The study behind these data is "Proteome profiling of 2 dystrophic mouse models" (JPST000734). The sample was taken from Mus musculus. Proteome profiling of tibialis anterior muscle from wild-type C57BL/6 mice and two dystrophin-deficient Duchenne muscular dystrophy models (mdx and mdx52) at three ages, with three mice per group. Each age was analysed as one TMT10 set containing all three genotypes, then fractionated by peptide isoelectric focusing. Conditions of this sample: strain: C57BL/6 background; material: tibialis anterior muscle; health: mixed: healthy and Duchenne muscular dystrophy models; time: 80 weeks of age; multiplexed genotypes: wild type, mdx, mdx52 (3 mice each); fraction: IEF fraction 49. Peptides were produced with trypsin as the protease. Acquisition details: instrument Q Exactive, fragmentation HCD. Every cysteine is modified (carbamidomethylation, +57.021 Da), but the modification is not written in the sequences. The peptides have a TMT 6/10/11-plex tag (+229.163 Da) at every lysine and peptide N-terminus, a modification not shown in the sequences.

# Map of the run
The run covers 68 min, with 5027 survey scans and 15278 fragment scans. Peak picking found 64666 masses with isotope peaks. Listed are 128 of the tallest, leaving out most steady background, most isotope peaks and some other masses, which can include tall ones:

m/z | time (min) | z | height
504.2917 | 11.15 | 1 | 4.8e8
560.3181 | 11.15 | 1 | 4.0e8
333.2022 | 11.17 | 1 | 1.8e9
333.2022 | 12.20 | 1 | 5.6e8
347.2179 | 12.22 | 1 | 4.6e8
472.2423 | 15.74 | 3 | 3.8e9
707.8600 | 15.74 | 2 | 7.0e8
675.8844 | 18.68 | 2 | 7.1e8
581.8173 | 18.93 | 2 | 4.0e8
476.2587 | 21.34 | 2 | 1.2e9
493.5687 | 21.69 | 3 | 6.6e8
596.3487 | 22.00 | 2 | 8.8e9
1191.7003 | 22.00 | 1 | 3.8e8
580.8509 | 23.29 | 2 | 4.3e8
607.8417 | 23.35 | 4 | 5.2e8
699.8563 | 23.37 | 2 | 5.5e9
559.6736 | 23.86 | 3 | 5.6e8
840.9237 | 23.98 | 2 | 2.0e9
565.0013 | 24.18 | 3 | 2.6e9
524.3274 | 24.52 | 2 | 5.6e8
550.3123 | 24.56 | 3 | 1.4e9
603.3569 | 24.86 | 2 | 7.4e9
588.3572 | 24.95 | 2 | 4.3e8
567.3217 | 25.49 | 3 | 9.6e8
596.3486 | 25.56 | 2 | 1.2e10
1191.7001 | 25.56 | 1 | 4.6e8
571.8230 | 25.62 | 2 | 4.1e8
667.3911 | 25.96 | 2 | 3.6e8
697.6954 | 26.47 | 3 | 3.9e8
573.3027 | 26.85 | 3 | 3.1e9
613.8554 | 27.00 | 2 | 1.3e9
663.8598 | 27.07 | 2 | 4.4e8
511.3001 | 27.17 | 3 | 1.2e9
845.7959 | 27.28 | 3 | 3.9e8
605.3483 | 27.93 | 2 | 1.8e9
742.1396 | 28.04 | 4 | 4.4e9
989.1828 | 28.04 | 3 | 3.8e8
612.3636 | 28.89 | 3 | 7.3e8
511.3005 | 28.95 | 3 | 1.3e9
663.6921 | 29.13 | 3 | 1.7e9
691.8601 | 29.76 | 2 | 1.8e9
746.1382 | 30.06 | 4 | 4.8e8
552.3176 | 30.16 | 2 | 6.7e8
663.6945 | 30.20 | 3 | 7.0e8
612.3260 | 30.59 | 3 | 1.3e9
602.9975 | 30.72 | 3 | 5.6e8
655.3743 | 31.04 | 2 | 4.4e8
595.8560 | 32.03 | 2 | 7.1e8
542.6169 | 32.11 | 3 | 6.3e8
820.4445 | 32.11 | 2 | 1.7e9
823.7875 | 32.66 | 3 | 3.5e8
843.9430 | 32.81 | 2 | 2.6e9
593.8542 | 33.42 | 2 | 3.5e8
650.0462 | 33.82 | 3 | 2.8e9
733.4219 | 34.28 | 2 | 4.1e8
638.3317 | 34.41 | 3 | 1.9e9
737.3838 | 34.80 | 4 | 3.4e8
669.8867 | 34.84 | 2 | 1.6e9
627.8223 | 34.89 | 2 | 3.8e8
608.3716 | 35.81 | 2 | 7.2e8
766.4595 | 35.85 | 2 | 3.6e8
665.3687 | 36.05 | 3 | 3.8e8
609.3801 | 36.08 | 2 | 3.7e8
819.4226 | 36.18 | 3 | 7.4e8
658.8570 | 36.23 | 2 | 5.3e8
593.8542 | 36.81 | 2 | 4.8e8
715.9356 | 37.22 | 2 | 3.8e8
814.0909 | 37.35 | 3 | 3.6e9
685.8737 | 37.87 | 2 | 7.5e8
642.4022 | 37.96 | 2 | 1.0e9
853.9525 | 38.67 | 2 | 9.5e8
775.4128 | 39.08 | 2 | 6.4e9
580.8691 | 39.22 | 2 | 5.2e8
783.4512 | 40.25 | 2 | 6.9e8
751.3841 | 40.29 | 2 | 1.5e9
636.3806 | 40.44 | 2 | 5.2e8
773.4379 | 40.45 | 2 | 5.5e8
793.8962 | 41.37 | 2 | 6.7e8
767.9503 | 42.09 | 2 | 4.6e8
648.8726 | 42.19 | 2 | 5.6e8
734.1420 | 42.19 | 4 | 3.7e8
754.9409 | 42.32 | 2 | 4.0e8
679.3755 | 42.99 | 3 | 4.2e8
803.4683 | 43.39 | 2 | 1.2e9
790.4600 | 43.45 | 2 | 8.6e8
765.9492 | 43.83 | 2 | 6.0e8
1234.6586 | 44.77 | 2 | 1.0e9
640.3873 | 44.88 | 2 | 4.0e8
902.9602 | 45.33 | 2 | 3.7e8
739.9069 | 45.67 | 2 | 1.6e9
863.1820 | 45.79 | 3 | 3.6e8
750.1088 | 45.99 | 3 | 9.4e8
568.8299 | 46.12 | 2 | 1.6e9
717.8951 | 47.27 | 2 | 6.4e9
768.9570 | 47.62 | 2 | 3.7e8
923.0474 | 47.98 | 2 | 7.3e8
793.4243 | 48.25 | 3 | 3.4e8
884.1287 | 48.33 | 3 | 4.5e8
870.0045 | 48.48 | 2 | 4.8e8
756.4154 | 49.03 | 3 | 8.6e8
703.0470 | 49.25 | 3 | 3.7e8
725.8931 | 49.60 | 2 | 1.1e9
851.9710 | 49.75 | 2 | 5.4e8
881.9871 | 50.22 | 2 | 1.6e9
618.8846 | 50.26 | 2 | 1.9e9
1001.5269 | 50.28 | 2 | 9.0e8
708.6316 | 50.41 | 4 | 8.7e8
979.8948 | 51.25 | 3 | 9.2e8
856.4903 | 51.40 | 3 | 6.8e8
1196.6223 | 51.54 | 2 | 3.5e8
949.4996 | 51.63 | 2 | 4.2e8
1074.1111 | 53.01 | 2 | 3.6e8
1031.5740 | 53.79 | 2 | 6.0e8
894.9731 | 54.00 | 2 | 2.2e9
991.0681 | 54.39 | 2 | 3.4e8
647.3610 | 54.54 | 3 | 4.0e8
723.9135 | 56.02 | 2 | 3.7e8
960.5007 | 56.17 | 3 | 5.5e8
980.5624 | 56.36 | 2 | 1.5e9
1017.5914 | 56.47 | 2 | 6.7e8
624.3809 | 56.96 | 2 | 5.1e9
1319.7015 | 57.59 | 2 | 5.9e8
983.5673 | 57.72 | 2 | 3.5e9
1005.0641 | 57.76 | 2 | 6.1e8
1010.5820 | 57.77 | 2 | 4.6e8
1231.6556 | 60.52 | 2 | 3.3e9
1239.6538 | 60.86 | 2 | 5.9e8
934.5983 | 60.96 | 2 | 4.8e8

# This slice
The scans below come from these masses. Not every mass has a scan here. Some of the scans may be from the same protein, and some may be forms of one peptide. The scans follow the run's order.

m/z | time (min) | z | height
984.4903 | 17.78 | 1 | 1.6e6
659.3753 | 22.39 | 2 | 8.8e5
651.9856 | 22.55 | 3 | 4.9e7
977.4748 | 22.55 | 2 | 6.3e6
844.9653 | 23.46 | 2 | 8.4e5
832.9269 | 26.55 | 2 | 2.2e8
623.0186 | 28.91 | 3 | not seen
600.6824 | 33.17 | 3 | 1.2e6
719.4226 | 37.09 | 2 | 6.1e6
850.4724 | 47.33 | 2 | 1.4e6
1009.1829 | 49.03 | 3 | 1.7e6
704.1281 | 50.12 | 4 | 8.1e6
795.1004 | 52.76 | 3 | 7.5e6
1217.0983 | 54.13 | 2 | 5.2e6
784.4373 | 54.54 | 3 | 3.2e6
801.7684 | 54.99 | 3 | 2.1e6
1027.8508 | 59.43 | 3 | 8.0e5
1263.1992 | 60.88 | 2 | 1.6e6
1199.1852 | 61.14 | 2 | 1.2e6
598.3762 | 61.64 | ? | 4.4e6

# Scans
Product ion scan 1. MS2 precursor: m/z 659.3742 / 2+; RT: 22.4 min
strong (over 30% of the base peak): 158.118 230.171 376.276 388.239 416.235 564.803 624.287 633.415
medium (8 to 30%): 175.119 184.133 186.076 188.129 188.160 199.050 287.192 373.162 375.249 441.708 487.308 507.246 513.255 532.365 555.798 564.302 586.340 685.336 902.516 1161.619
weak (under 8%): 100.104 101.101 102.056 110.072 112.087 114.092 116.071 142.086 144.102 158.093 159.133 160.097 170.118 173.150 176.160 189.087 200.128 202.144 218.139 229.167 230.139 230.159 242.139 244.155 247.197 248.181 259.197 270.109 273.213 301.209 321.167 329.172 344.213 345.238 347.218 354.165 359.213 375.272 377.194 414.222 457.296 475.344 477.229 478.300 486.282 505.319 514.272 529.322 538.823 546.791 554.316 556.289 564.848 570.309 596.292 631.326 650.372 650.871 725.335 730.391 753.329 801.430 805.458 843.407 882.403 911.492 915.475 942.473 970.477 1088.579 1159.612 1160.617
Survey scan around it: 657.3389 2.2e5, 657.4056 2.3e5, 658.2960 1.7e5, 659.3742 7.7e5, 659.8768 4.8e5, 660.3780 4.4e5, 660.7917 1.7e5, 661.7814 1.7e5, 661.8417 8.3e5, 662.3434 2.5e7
Best match: GEPGDTGVK
Conf.: firm, 99%
Labelled peaks: 102.056 = E immonium | 230.171 = tag ion | 259.197 = a1 | 270.109 = int(PGD) | 287.192 = b1 | 376.276 = y1 | 388.239 = a2 | 416.235 = b2 | 475.344 = y2 | 532.365 = y3 | 570.309 = b4 | 633.415 = y4 | 650.372 = prec-H2O++ | 650.871 = prec-H2O++ isotope | 685.336 = b5 | 805.458 = y6 | 843.407 = b7 | 902.516 = y7 | 942.473 = b8

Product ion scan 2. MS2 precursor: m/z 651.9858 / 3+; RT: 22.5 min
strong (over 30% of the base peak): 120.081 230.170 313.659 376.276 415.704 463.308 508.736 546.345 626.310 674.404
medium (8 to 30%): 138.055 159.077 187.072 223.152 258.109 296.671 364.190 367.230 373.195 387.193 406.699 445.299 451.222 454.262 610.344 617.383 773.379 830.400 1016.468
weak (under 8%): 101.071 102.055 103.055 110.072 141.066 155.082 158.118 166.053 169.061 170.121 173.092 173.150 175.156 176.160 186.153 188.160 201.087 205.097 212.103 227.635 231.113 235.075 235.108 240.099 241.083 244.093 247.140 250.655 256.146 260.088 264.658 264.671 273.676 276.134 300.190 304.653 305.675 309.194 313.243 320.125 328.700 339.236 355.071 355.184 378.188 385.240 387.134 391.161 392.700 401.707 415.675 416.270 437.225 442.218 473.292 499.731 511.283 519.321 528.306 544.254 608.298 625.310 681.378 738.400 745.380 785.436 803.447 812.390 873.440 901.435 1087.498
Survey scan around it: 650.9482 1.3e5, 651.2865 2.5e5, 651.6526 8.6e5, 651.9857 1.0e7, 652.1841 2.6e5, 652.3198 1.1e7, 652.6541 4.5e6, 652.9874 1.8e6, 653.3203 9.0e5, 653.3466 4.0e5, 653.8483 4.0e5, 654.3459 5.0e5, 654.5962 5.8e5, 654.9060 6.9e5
Best match: HSGDFGADAQ[Deamidated]GAM[Oxidation]SK
Conf.: good, 90%
Alternatives: HSGDFGADAQGAM[Oxidation]SK selected as M+1 [speculative, 5%]
The extra dalton could be deamidation or an isotope peak.
Labelled peaks for the leading candidate: 110.072 = H immonium | 120.081 = F immonium | 159.077 = int(AD-CO) | 173.092 = int(AQ[Deamidated]-CO) | 187.072 = int(AD) | 201.087 = int(AQ[Deamidated]) | 205.097 = int(FG) | 223.152 = y2-H2O++ | 227.635 = b2++ | 230.170 = tag ion | 235.075 = int(M[Oxidation]S) | 244.093 = int(GAD) | 247.140 = b3-H2O++ | 256.146 = b3++ | 258.109 = int(ADA) | 260.088 = int(SGD) | 273.676 = y3-CH4SO++ | 276.134 = int(FGA) | 296.671 = y3-H2O++ | 304.653 = b4-H2O++ | 305.675 = y3++ | 313.659 = b4++ | 320.125 = int(GDF) | 339.236 = a1 | 367.230 = b1 | 376.276 = y1 | 378.188 = b5-H2O++ | 387.193 = b5++ | 391.161 = int(DFGA) | 406.699 = b6-H2O++ | 415.704 = b6++ | 442.218 = b7-H2O++ | 445.299 = y2-H2O | 451.222 = b7++ | 454.262 = b2 | 463.308 = y2 | 499.731 = b8-H2O++ | 508.736 = b8++ | 511.283 = b3 | 544.254 = b9++ | 546.345 = y3-CH4SO | 608.298 = b4-H2O | 610.344 = y3 | 617.383 = y4-CH4SO | 626.310 = b4 | 674.404 = y5-CH4SO | 681.378 = y4 | 738.400 = y5 | 745.380 = a5 | 773.379 = b5 | 803.447 = y6-CH4SO | 812.390 = b6-H2O | 830.400 = b6 | 873.440 = a7 | 901.435 = b7 | 1016.468 = b8 | 1087.498 = b9

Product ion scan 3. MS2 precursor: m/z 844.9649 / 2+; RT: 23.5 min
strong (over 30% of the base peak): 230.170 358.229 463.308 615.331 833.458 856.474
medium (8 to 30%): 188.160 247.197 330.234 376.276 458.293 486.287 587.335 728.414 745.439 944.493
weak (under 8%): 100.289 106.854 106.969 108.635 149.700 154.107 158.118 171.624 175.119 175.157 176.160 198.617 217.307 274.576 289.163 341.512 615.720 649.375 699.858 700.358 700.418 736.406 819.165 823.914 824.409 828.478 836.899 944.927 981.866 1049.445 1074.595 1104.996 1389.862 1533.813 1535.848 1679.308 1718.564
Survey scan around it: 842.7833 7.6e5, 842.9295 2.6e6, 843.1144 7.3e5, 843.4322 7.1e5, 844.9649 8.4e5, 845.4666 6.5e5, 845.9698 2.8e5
Best match: QQELQPSGESK
Conf.: firm, 99%
Labelled peaks: 230.170 = tag ion | 330.234 = a1 | 358.229 = b1 | 376.276 = y1 | 458.293 = a2 | 463.308 = y2 | 486.287 = b2 | 587.335 = a3 | 615.331 = b3 | 649.375 = y4 | 700.418 = a4 | 728.414 = b4 | 736.406 = y5 | 828.478 = a5 | 833.458 = y6 | 856.474 = b5 | 944.493 = y7-NH3 | 1074.595 = y8

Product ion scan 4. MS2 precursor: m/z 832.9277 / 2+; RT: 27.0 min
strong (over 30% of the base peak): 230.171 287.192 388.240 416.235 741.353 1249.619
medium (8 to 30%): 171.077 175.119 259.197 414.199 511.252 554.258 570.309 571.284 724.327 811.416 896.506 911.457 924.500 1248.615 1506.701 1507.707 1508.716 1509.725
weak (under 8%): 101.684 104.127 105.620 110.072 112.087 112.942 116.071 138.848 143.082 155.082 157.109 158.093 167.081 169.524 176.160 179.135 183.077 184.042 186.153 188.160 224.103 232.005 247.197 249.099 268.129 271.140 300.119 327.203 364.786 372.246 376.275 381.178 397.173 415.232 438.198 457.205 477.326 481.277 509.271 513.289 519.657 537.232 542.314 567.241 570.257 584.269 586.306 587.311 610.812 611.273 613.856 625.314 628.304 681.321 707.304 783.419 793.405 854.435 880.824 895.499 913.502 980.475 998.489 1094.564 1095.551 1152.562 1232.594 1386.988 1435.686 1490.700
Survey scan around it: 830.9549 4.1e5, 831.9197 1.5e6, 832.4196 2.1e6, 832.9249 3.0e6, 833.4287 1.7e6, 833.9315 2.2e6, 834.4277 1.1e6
Best match: GEPGPSGLP[Oxidation]GPP[Oxidation]GER
Conf.: fair, 75%
Labelled peaks: 112.087 = R-NH3 immonium | 143.082 = int(P[Oxidation]G-CO) | 155.082 = int(PG) | 157.109 = y1-H2O | 158.093 = y1-NH3 | 171.077 = int(P[Oxidation]G) | 175.119 = y1 | 230.171 = tag ion | 259.197 = a1 | 268.129 = int(P[Oxidation]GP) | 287.192 = b1 | 300.119 = int(P[Oxidation]GE) | 381.178 = int(EPGP) | 388.240 = a2 | 397.173 = int(PP[Oxidation]GE) | 416.235 = b2 | 438.198 = int(P[Oxidation]GPP[Oxidation]G) | 457.205 = y4-NH3 | 509.271 = int(PGPSGL) | 513.289 = b3 | 542.314 = a4 | 554.258 = y5-NH3 | 567.241 = int(P[Oxidation]GPP[Oxidation]GE) | 570.309 = b4 | 571.284 = y5 | 611.273 = y6-NH3 | 625.314 = y13++ | 628.304 = y6 | 681.321 = y14-NH3++ | 724.327 = y7-NH3 | 741.353 = y7 | 783.419 = a7 | 793.405 = b7-H2O | 811.416 = b7 | 854.435 = y8 | 896.506 = a8 | 911.457 = y9 | 924.500 = b8 | 980.475 = y10-H2O | 998.489 = y10 | 1094.564 = b10 | 1095.551 = y11 | 1152.562 = y12 | 1232.594 = y13-NH3 | 1249.619 = y13

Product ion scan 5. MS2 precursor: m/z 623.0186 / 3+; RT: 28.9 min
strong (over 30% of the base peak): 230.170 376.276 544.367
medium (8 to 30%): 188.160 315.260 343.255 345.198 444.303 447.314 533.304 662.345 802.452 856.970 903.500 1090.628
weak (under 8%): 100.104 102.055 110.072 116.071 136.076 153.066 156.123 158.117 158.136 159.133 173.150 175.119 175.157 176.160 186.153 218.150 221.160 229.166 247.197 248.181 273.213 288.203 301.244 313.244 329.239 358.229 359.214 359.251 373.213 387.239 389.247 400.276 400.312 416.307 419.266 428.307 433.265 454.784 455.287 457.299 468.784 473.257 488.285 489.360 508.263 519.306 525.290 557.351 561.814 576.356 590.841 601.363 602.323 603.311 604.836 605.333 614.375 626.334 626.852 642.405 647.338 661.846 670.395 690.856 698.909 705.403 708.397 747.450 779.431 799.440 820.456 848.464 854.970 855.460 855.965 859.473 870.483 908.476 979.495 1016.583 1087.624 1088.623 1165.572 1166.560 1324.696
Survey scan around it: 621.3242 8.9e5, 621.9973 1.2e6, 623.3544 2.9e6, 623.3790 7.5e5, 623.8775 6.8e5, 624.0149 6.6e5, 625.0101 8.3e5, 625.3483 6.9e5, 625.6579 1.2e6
Best match: DYKAEE[Methyl]DPAK
Conf.: good, 85%
Labelled peaks: 102.055 = E immonium | 136.076 = Y immonium | 230.170 = tag ion | 345.198 = b1 | 359.251 = y1-NH3 | 376.276 = y1 | 433.265 = b3++ | 447.314 = y2 | 468.784 = b4++ | 508.263 = b2 | 533.304 = b5++ | 544.367 = y3 | 604.836 = b6++ | 605.333 = b6++ isotope | 662.345 = b7++ | 802.452 = y5

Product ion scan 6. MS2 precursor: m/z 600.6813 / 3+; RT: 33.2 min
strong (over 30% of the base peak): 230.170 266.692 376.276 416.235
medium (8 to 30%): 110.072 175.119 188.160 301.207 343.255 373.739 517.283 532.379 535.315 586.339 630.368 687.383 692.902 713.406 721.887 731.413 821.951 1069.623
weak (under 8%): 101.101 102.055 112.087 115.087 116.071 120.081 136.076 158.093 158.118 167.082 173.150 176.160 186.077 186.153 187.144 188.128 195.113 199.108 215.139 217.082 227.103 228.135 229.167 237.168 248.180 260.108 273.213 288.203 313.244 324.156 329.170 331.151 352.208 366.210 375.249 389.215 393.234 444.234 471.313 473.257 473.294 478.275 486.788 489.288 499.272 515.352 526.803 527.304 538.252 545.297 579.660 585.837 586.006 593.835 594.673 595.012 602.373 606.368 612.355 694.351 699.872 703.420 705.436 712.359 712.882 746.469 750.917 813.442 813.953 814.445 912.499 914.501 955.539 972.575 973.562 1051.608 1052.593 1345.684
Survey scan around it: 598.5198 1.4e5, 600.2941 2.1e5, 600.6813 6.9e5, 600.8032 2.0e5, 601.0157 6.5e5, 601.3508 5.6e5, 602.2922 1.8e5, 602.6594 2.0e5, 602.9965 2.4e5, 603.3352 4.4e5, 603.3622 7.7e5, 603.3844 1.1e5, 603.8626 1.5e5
Best match: ADTLTPPEVDRK
Conf.: firm, 99%
Labelled peaks: 102.055 = E immonium | 112.087 = R-NH3 immonium | 187.144 = int(TL-CO) | 195.113 = int(PP) | 199.108 = int(TP) | 215.139 = int(TL) | 217.082 = int(DT) | 227.103 = int(PE) | 230.170 = tag ion | 266.692 = y2++ | 273.213 = a1 | 301.207 = b1 | 324.156 = int(PPE) | 373.739 = y4++ | 376.276 = y1 | 416.235 = b2 | 478.275 = y6-NH3++ | 486.788 = y6++ | 489.288 = a3 | 499.272 = b3-H2O | 515.352 = y2-NH3 | 517.283 = b3 | 526.803 = y7-NH3++ | 532.379 = y2 | 535.315 = y7++ | 538.252 = int(PPEVD) | 585.837 = y8++ | 586.339 = y8++ isotope | 594.673 = prec-H2O+++ | 595.012 = prec-NH3+++ | 602.373 = a4 | 612.355 = b4-H2O | 630.368 = b4 | 692.902 = y10++ | 694.351 = int(PPEVDR) | 703.420 = a5 | 712.882 = b11++ | 713.406 = b5-H2O | 731.413 = b5 | 746.469 = y4 | 955.539 = y6-NH3 | 972.575 = y6 | 1051.608 = y7-H2O | 1052.593 = y7-NH3 | 1069.623 = y7

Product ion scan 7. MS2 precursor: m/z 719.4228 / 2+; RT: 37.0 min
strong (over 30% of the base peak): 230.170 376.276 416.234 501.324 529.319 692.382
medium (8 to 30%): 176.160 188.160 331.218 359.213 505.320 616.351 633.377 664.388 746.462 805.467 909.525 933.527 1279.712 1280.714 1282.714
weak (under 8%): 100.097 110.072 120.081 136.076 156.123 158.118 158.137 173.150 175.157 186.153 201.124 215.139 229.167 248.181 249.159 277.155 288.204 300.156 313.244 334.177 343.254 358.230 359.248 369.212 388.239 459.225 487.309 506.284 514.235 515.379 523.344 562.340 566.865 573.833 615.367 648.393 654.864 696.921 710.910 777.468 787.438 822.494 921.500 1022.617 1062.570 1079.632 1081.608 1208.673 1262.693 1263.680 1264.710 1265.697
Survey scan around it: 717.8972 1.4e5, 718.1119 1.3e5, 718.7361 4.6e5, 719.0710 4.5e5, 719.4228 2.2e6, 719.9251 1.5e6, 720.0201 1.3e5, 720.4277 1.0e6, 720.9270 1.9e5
Best match: EGIYIQEK
Conf.: firm, 99%
Labelled peaks: 136.076 = Y immonium | 230.170 = tag ion | 249.159 = int(IY-CO) | 277.155 = int(IY) | 331.218 = a1 | 334.177 = int(GIY) | 359.213 = b1 | 359.248 = y1-NH3 | 376.276 = y1 | 388.239 = a2 | 416.234 = b2 | 487.309 = y2-H2O | 501.324 = a3 | 505.320 = y2 | 529.319 = b3 | 615.367 = y3-H2O | 616.351 = y3-NH3 | 633.377 = y3 | 664.388 = a4 | 692.382 = b4 | 710.910 = prec-NH3++ | 746.462 = y4 | 777.468 = a5 | 805.467 = b5 | 909.525 = y5 | 933.527 = b6 | 1022.617 = y6 | 1062.570 = b7 | 1079.632 = y7

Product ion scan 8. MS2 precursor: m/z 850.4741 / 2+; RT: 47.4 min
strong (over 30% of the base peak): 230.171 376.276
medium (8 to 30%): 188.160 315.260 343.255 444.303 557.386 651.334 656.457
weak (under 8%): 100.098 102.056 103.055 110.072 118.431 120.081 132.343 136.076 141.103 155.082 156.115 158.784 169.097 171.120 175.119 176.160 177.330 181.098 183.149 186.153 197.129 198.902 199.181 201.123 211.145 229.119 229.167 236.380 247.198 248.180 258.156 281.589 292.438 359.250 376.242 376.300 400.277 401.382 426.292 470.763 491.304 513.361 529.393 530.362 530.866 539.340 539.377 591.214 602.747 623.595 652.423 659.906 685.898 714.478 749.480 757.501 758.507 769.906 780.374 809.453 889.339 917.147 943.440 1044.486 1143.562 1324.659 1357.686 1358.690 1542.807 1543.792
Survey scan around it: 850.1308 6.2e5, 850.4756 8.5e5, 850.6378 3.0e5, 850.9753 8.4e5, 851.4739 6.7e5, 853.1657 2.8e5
Best match: ITLVTYECDK
Conf.: firm, 99%
Labelled peaks: 102.056 = E immonium | 136.076 = Y immonium | 201.123 = int(VT) | 230.171 = tag ion | 315.260 = a1 | 343.255 = b1 | 359.250 = y1-NH3 | 376.276 = y1 | 426.292 = b2-H2O | 444.303 = b2 | 491.304 = y2 | 529.393 = a3 | 539.377 = b3-H2O | 557.386 = b3 | 651.334 = y3 | 656.457 = b4 | 757.501 = b5 | 780.374 = y4 | 943.440 = y5 | 1044.486 = y6 | 1143.562 = y7 | 1324.659 = b9 | 1357.686 = y9 | 1358.690 = y9 isotope

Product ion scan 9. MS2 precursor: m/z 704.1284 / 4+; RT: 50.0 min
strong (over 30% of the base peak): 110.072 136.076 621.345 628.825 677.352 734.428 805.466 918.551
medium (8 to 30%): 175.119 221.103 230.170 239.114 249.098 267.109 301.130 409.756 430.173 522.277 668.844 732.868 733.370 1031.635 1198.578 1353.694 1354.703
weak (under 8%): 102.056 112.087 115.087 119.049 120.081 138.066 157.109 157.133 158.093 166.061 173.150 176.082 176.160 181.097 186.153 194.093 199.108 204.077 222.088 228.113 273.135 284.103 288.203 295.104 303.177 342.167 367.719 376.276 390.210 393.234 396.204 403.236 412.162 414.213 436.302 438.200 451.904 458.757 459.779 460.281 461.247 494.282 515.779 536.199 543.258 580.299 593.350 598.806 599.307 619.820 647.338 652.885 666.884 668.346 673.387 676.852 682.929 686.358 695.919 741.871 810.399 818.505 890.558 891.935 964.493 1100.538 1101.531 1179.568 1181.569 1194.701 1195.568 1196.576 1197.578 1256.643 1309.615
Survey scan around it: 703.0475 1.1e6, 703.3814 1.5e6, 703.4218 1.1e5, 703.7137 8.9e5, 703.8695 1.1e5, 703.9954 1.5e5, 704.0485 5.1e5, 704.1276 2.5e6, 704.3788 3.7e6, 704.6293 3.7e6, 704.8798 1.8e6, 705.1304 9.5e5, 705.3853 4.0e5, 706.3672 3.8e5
Best match: YEVLALLYHEPPED[Dehydrated]DKASQR
Conf.: tentative, 50%
Alternatives: YEVLALLYHEPPEDD[Dehydrated]KASQR [tentative, 40%]
Same sequence; the site is what is uncertain.
Labelled peaks for the leading candidate: 102.056 = E immonium | 110.072 = H immonium | 112.087 = R-NH3 immonium | 136.076 = Y immonium | 157.109 = y1-H2O | 158.093 = y1-NH3 | 175.119 = y1 | 230.170 = tag ion | 239.114 = int(HE-CO) | 249.098 = int(HE-H2O) | 267.109 = int(HE) | 273.135 = int(YH-CO) | 301.130 = int(YH) | 303.177 = y2 | 390.210 = y3 | 393.234 = b1 | 409.756 = y5++ | 412.162 = int(YHE-H2O) | 414.213 = int(LYH) | 430.173 = int(YHE) | 451.904 = y10+++ | 458.757 = y6-NH3++ | 461.247 = y4 | 494.282 = a2 | 515.779 = y7++ | 522.277 = b2 | 536.199 = int(PPED[Dehydrated]D) | 543.258 = int(LYHE) | 580.299 = y8++ | 593.350 = a3 | 619.820 = y9-H2O++ | 621.345 = b3 | 628.825 = y9++ | 668.346 = y10-H2O++ | 668.844 = y10-NH3++ | 677.352 = y10++ | 732.868 = y11-H2O++ | 733.370 = y11-H2O++ isotope | 734.428 = b4 | 741.871 = y11++ | 805.466 = b5 | 810.399 = y12++ | 818.505 = y5 | 890.558 = a6 | 891.935 = y13++ | 918.551 = b6 | 1031.635 = b7 | 1194.701 = b8 | 1256.643 = y9 | 1353.694 = y10 | 1354.703 = y10 isotope

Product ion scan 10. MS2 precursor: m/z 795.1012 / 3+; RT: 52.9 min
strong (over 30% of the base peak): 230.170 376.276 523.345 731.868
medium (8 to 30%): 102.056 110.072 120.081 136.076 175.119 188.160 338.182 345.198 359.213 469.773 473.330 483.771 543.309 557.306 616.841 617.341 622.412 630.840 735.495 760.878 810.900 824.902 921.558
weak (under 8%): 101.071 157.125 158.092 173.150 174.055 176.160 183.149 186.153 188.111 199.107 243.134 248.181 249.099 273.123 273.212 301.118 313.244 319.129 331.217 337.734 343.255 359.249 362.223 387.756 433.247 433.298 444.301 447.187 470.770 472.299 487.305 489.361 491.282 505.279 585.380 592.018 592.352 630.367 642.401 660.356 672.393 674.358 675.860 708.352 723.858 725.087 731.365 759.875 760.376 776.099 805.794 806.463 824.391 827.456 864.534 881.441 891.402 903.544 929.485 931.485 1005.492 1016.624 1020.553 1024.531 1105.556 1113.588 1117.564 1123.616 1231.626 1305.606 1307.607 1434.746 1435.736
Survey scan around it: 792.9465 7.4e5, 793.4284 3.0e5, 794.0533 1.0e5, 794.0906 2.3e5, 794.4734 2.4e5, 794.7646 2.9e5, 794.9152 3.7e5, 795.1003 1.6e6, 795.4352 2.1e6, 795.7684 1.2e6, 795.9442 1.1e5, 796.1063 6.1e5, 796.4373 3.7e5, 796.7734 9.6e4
Best match: DKM[Dioxidation]TFFSDGELVFK
Conf.: good, 90%
Labelled peaks: 102.056 = E immonium | 120.081 = F immonium | 230.170 = tag ion | 243.134 = int(EL) | 345.198 = b1 | 359.249 = y1-NH3 | 376.276 = y1 | 433.247 = b3++ | 483.771 = b4++ | 523.345 = y2 | 557.306 = b5++ | 622.412 = y3 | 630.840 = b6++ | 674.358 = b7++ | 731.868 = b8++ | 735.495 = y4 | 760.376 = b9++ | 760.878 = b9++ isotope | 824.902 = b10++ | 864.534 = y5 | 881.441 = b11++ | 903.544 = y6-H2O | 921.558 = y6 | 1123.616 = y8

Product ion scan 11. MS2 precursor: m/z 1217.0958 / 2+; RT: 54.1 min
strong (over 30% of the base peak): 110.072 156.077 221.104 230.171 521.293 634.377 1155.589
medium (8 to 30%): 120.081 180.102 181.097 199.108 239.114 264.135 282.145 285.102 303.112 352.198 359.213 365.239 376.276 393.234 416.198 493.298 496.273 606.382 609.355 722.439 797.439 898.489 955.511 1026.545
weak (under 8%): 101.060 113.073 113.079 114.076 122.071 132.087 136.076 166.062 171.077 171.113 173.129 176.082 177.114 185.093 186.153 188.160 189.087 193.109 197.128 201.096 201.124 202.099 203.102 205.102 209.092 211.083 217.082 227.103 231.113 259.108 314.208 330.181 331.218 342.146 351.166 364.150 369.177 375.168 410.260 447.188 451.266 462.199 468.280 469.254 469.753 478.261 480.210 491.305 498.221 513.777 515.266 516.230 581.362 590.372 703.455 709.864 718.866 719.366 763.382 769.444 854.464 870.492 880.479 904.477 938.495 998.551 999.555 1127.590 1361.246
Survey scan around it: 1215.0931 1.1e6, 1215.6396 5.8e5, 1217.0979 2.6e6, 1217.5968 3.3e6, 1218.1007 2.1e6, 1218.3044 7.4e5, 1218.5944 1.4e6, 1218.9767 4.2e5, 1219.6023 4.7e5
Best match: YQLYTGAEPTTSEFTVLM[Oxidation]H
Conf.: firm, 99%
Labelled peaks: 110.072 = H immonium | 120.081 = F immonium | 136.076 = Y immonium | 156.077 = y1 | 171.077 = int(TS-H2O) | 171.113 = int(PT-CO) | 173.129 = int(TV-CO) | 181.097 = int(PT-H2O) | 185.093 = int(TT-H2O) | 189.087 = int(TS) | 199.108 = int(PT) | 201.124 = int(TV) | 203.102 = int(TT) | 209.092 = int(EP-H2O) | 217.082 = int(SE) | 227.103 = int(EP) | 230.171 = tag ion | 239.114 = y2-CH4SO | 285.102 = y2-H2O | 303.112 = y2 | 314.208 = int(TVL) | 352.198 = y3-CH4SO | 364.150 = int(SEF) | 365.239 = a1 | 393.234 = b1 | 416.198 = y3 | 451.266 = y4-CH4SO | 493.298 = a2 | 515.266 = y4 | 516.230 = int(PTTSE) | 521.293 = b2 | 606.382 = a3 | 634.377 = b3 | 763.382 = y6 | 769.444 = a4 | 797.439 = b4 | 870.492 = a5 | 880.479 = b5-H2O | 898.489 = b5 | 955.511 = b6 | 998.551 = a7 | 999.555 = a7 isotope | 1026.545 = b7 | 1127.590 = a8 | 1155.589 = b8

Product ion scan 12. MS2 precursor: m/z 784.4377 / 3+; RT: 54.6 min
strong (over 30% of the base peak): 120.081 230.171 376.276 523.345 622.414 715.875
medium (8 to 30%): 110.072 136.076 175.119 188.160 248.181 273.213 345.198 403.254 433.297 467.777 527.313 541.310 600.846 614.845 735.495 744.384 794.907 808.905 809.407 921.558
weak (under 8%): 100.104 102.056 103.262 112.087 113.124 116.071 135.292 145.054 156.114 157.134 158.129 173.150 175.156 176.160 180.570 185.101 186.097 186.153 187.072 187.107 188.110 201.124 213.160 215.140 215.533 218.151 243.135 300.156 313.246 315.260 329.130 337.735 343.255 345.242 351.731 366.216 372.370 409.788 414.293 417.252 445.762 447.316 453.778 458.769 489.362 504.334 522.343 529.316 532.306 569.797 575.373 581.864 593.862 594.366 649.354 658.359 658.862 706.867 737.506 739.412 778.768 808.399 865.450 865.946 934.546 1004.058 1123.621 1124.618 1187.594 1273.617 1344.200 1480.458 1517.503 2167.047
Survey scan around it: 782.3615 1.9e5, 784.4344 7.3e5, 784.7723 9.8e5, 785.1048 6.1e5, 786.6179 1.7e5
Compared with scan 10, this peptide measures about 31.99 Da lighter. Recurring here: scan 10's b1, y1, y2, y3, y4, y6 and y8. Shifted by that mass, divided by the ion's charge: that scan's b3++ to 417.252, b4++ to 467.777, b5++ to 541.310, b6++ to 614.845, b7++ to 658.359.
Best match: DKMTFFSDGELVFK
Conf.: firm, 99%
Labelled peaks: 102.056 = E immonium | 120.081 = F immonium | 187.072 = int(GE) | 213.160 = int(LV) | 215.140 = int(EL-CO) | 230.171 = tag ion | 243.135 = int(EL) | 300.156 = int(GEL) | 345.198 = b1 | 351.731 = b2++ | 376.276 = y1 | 417.252 = b3++ | 458.769 = b4-H2O++ | 467.777 = b4++ | 523.345 = y2 | 532.306 = b5-H2O++ | 541.310 = b5++ | 614.845 = b6++ | 622.414 = y3 | 649.354 = b7-H2O++ | 658.359 = b7++ | 706.867 = b8-H2O++ | 715.875 = b8++ | 735.495 = y4 | 744.384 = b9++ | 778.768 = prec-NH3+++ | 808.905 = b10++ | 809.407 = b10++ isotope | 865.450 = b11++ | 865.946 = b11++ isotope | 921.558 = y6 | 934.546 = b4 | 1004.058 = y13++ | 1123.621 = y8

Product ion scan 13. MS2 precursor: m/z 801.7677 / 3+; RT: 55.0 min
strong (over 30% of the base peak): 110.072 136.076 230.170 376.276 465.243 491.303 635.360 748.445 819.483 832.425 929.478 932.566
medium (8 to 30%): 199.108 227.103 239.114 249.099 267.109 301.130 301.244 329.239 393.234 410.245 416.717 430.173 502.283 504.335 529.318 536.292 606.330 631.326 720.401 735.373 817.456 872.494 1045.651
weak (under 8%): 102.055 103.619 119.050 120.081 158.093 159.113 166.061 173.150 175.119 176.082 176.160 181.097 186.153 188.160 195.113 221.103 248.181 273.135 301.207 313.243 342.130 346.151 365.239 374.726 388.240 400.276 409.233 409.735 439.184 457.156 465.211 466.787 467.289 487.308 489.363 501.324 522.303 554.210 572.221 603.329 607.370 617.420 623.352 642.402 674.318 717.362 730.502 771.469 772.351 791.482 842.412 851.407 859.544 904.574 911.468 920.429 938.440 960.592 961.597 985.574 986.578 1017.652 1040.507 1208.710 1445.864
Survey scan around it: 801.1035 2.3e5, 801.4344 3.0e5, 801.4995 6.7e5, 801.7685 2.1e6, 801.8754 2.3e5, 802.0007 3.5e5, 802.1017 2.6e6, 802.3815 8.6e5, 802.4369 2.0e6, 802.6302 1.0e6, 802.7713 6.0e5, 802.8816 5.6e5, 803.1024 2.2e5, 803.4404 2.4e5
Best match: YE[Methyl]VLALLYHEPPEDDK
Conf.: good, 90%
Labelled peaks: 102.055 = E immonium | 110.072 = H immonium | 136.076 = Y immonium | 195.113 = int(PP) | 199.108 = int(EP-CO) | 227.103 = int(EP) | 230.170 = tag ion | 239.114 = int(HE-CO) | 249.099 = int(HE-H2O) | 267.109 = int(HE) | 273.135 = int(YH-CO) | 301.130 = int(YH) | 342.130 = int(PED) | 365.239 = a1 | 376.276 = y1 | 393.234 = b1 | 416.717 = y5++ | 430.173 = int(YHE) | 439.184 = int(PPED) | 457.156 = int(PEDD) | 465.243 = y6++ | 491.303 = y2 | 536.292 = b2 | 554.210 = int(PPEDD) | 606.330 = y3 | 607.370 = a3 | 635.360 = b3 | 717.362 = y4-H2O | 735.373 = y4 | 748.445 = b4 | 791.482 = a5 | 819.483 = b5 | 832.425 = y5 | 904.574 = a6 | 911.468 = y6-H2O | 929.478 = y6 | 932.566 = b6 | 1017.652 = a7 | 1040.507 = y7-H2O | 1045.651 = b7 | 1208.710 = b8

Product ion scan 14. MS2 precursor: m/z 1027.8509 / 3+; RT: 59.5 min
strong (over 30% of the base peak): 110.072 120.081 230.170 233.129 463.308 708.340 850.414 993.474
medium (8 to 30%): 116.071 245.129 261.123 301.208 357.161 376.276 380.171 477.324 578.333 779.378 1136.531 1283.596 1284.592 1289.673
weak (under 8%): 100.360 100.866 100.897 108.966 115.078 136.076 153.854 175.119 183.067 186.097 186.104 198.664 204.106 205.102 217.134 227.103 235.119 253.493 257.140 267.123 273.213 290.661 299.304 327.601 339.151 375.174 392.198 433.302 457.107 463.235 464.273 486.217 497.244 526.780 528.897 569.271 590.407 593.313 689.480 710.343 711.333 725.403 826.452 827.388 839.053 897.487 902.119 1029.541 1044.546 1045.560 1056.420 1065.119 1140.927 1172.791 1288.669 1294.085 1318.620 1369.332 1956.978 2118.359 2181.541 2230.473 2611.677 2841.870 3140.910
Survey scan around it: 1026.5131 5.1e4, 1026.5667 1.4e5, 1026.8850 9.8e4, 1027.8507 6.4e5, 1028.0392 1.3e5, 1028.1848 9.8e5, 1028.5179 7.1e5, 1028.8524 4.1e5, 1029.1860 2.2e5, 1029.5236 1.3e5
Best match: AYEDAAE[Methyl]E[Methyl]FHPYIPFFATFDSK
Conf.: good, 90%
Labelled peaks: 110.072 = H immonium | 120.081 = F immonium | 136.076 = Y immonium | 217.134 = int(PF-CO) | 230.170 = tag ion | 233.129 = int(PY-CO) | 235.119 = int(HP) | 245.129 = int(PF) | 261.123 = int(PY) | 273.213 = a1 | 301.208 = b1 | 376.276 = y1 | 392.198 = int(PFF) | 463.235 = int(PFFA) | 463.308 = y2 | 464.273 = b2 | 578.333 = y3 | 593.313 = b3 | 708.340 = b4 | 725.403 = y4 | 779.378 = b5 | 826.452 = y5 | 850.414 = b6 | 897.487 = y6 | 993.474 = b7 | 1136.531 = b8 | 1283.596 = b9 | 1284.592 = b9 isotope | 1288.669 = y9

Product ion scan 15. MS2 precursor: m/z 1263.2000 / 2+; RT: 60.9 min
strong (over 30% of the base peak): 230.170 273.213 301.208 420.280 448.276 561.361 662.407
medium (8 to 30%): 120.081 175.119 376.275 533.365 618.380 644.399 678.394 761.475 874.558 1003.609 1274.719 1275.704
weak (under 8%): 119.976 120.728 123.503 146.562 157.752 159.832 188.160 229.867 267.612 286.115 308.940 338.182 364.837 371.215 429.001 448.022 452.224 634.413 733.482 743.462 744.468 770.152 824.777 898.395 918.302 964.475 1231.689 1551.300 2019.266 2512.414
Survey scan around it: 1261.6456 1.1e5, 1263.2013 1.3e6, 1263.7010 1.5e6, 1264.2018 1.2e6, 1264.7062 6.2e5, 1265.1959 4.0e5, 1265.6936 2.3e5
Best match: AFITVLEM[Oxidation]TPVLGTEIINYR
Conf.: firm, 99%
Labelled peaks: 120.081 = F immonium | 175.119 = y1 | 230.170 = tag ion | 273.213 = a1 | 301.208 = b1 | 338.182 = y2 | 420.280 = a2 | 448.276 = b2 | 452.224 = y3 | 533.365 = a3 | 561.361 = b3 | 634.413 = a4 | 644.399 = b4-H2O | 662.407 = b4 | 678.394 = y5 | 733.482 = a5 | 743.462 = b5-H2O | 761.475 = b5 | 874.558 = b6 | 1003.609 = b7 | 1274.719 = y11

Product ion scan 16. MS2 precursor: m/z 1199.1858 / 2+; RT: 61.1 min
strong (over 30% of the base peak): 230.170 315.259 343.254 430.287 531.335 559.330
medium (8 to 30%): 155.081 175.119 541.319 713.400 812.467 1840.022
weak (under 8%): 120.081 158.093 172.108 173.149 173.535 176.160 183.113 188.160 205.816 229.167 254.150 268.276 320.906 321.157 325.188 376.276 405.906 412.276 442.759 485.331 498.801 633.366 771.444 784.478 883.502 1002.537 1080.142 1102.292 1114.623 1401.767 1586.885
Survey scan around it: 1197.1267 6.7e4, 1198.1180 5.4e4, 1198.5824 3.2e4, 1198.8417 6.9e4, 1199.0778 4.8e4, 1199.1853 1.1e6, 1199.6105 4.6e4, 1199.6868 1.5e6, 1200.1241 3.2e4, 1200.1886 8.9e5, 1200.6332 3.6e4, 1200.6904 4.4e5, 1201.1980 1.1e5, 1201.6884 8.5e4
Best match: ISEPGVALTSVLTELQQNLR
Conf.: firm, 99%
Labelled peaks: 155.081 = int(PG) | 158.093 = y1-NH3 | 175.119 = y1 | 230.170 = tag ion | 254.150 = int(PGV) | 315.259 = a1 | 325.188 = int(PGVA) | 343.254 = b1 | 412.276 = b2-H2O | 430.287 = b2 | 531.335 = a3 | 541.319 = b3-H2O | 559.330 = b3 | 713.400 = b5 | 771.444 = y6 | 784.478 = a6 | 812.467 = b6 | 883.502 = b7 | 1114.623 = y9 | 1401.767 = y12

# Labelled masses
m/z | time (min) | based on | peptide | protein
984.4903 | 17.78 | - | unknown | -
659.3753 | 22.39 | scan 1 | GEPGDTGVK | Col1a1
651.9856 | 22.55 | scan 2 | HSGDFGADAQ[Deamidated]GAM[Oxidation]SK | Mb
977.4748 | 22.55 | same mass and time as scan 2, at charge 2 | HSGDFGADAQ[Deamidated]GAM[Oxidation]SK | Mb
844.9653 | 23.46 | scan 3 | QQELQPSGESK | Dst
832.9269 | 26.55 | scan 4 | GEPGPSGLP[Oxidation]GPP[Oxidation]GER (uncertain) | Col1a1, if the peptide is right
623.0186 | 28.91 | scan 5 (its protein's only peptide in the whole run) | DYKAEE[Methyl]DPAK | Pitpna (rests on one peptide)
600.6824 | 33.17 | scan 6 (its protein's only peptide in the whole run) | ADTLTPPEVDRK | Septin4 (rests on one peptide)
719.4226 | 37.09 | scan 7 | EGIYIQEK | Dst
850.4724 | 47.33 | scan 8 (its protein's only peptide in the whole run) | ITLVTYECDK | C4bpa (rests on one peptide)
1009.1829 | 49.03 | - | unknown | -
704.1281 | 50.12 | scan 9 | YEVLALLYHEPPED[Dehydrated]DKASQR (site uncertain) | Casq1
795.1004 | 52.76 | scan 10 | DKM[Dioxidation]TFFSDGELVFK | Srl (or a close relative)
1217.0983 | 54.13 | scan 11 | YQLYTGAEPTTSEFTVLM[Oxidation]H | Srl (or a close relative)
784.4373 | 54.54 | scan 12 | DKMTFFSDGELVFK | Srl (or a close relative)
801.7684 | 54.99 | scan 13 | YE[Methyl]VLALLYHEPPEDDK | Casq1
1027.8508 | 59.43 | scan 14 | AYEDAAE[Methyl]E[Methyl]FHPYIPFFATFDSK | Casq1
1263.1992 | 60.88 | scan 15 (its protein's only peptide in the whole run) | AFITVLEM[Oxidation]TPVLGTEIINYR | Gphn (rests on one peptide)
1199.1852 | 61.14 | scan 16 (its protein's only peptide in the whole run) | ISEPGVALTSVLTELQQNLR | Ap4e1 (rests on one peptide)
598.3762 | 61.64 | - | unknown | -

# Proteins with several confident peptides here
- Scans 3 and 7: 2 peptides of Dystonin (Dst, Q91ZU6). These scans cover residues 1534-1544 and 5833-5840 of its 7393 residues.
- Scans 9, 13 and 14: 3 peptides of Calsequestrin-1 (Casq1, O09165). These scans cover residues 64-83 and 196-217 of its 405 residues.
- Scans 10, 11 and 12: 2 peptides of Isoform 2 of Sarcalumenin (Srl, Q7TQ48-1). These scans cover residues 558-576 and 793-806 of its 910 residues. Each could also come from a close relative.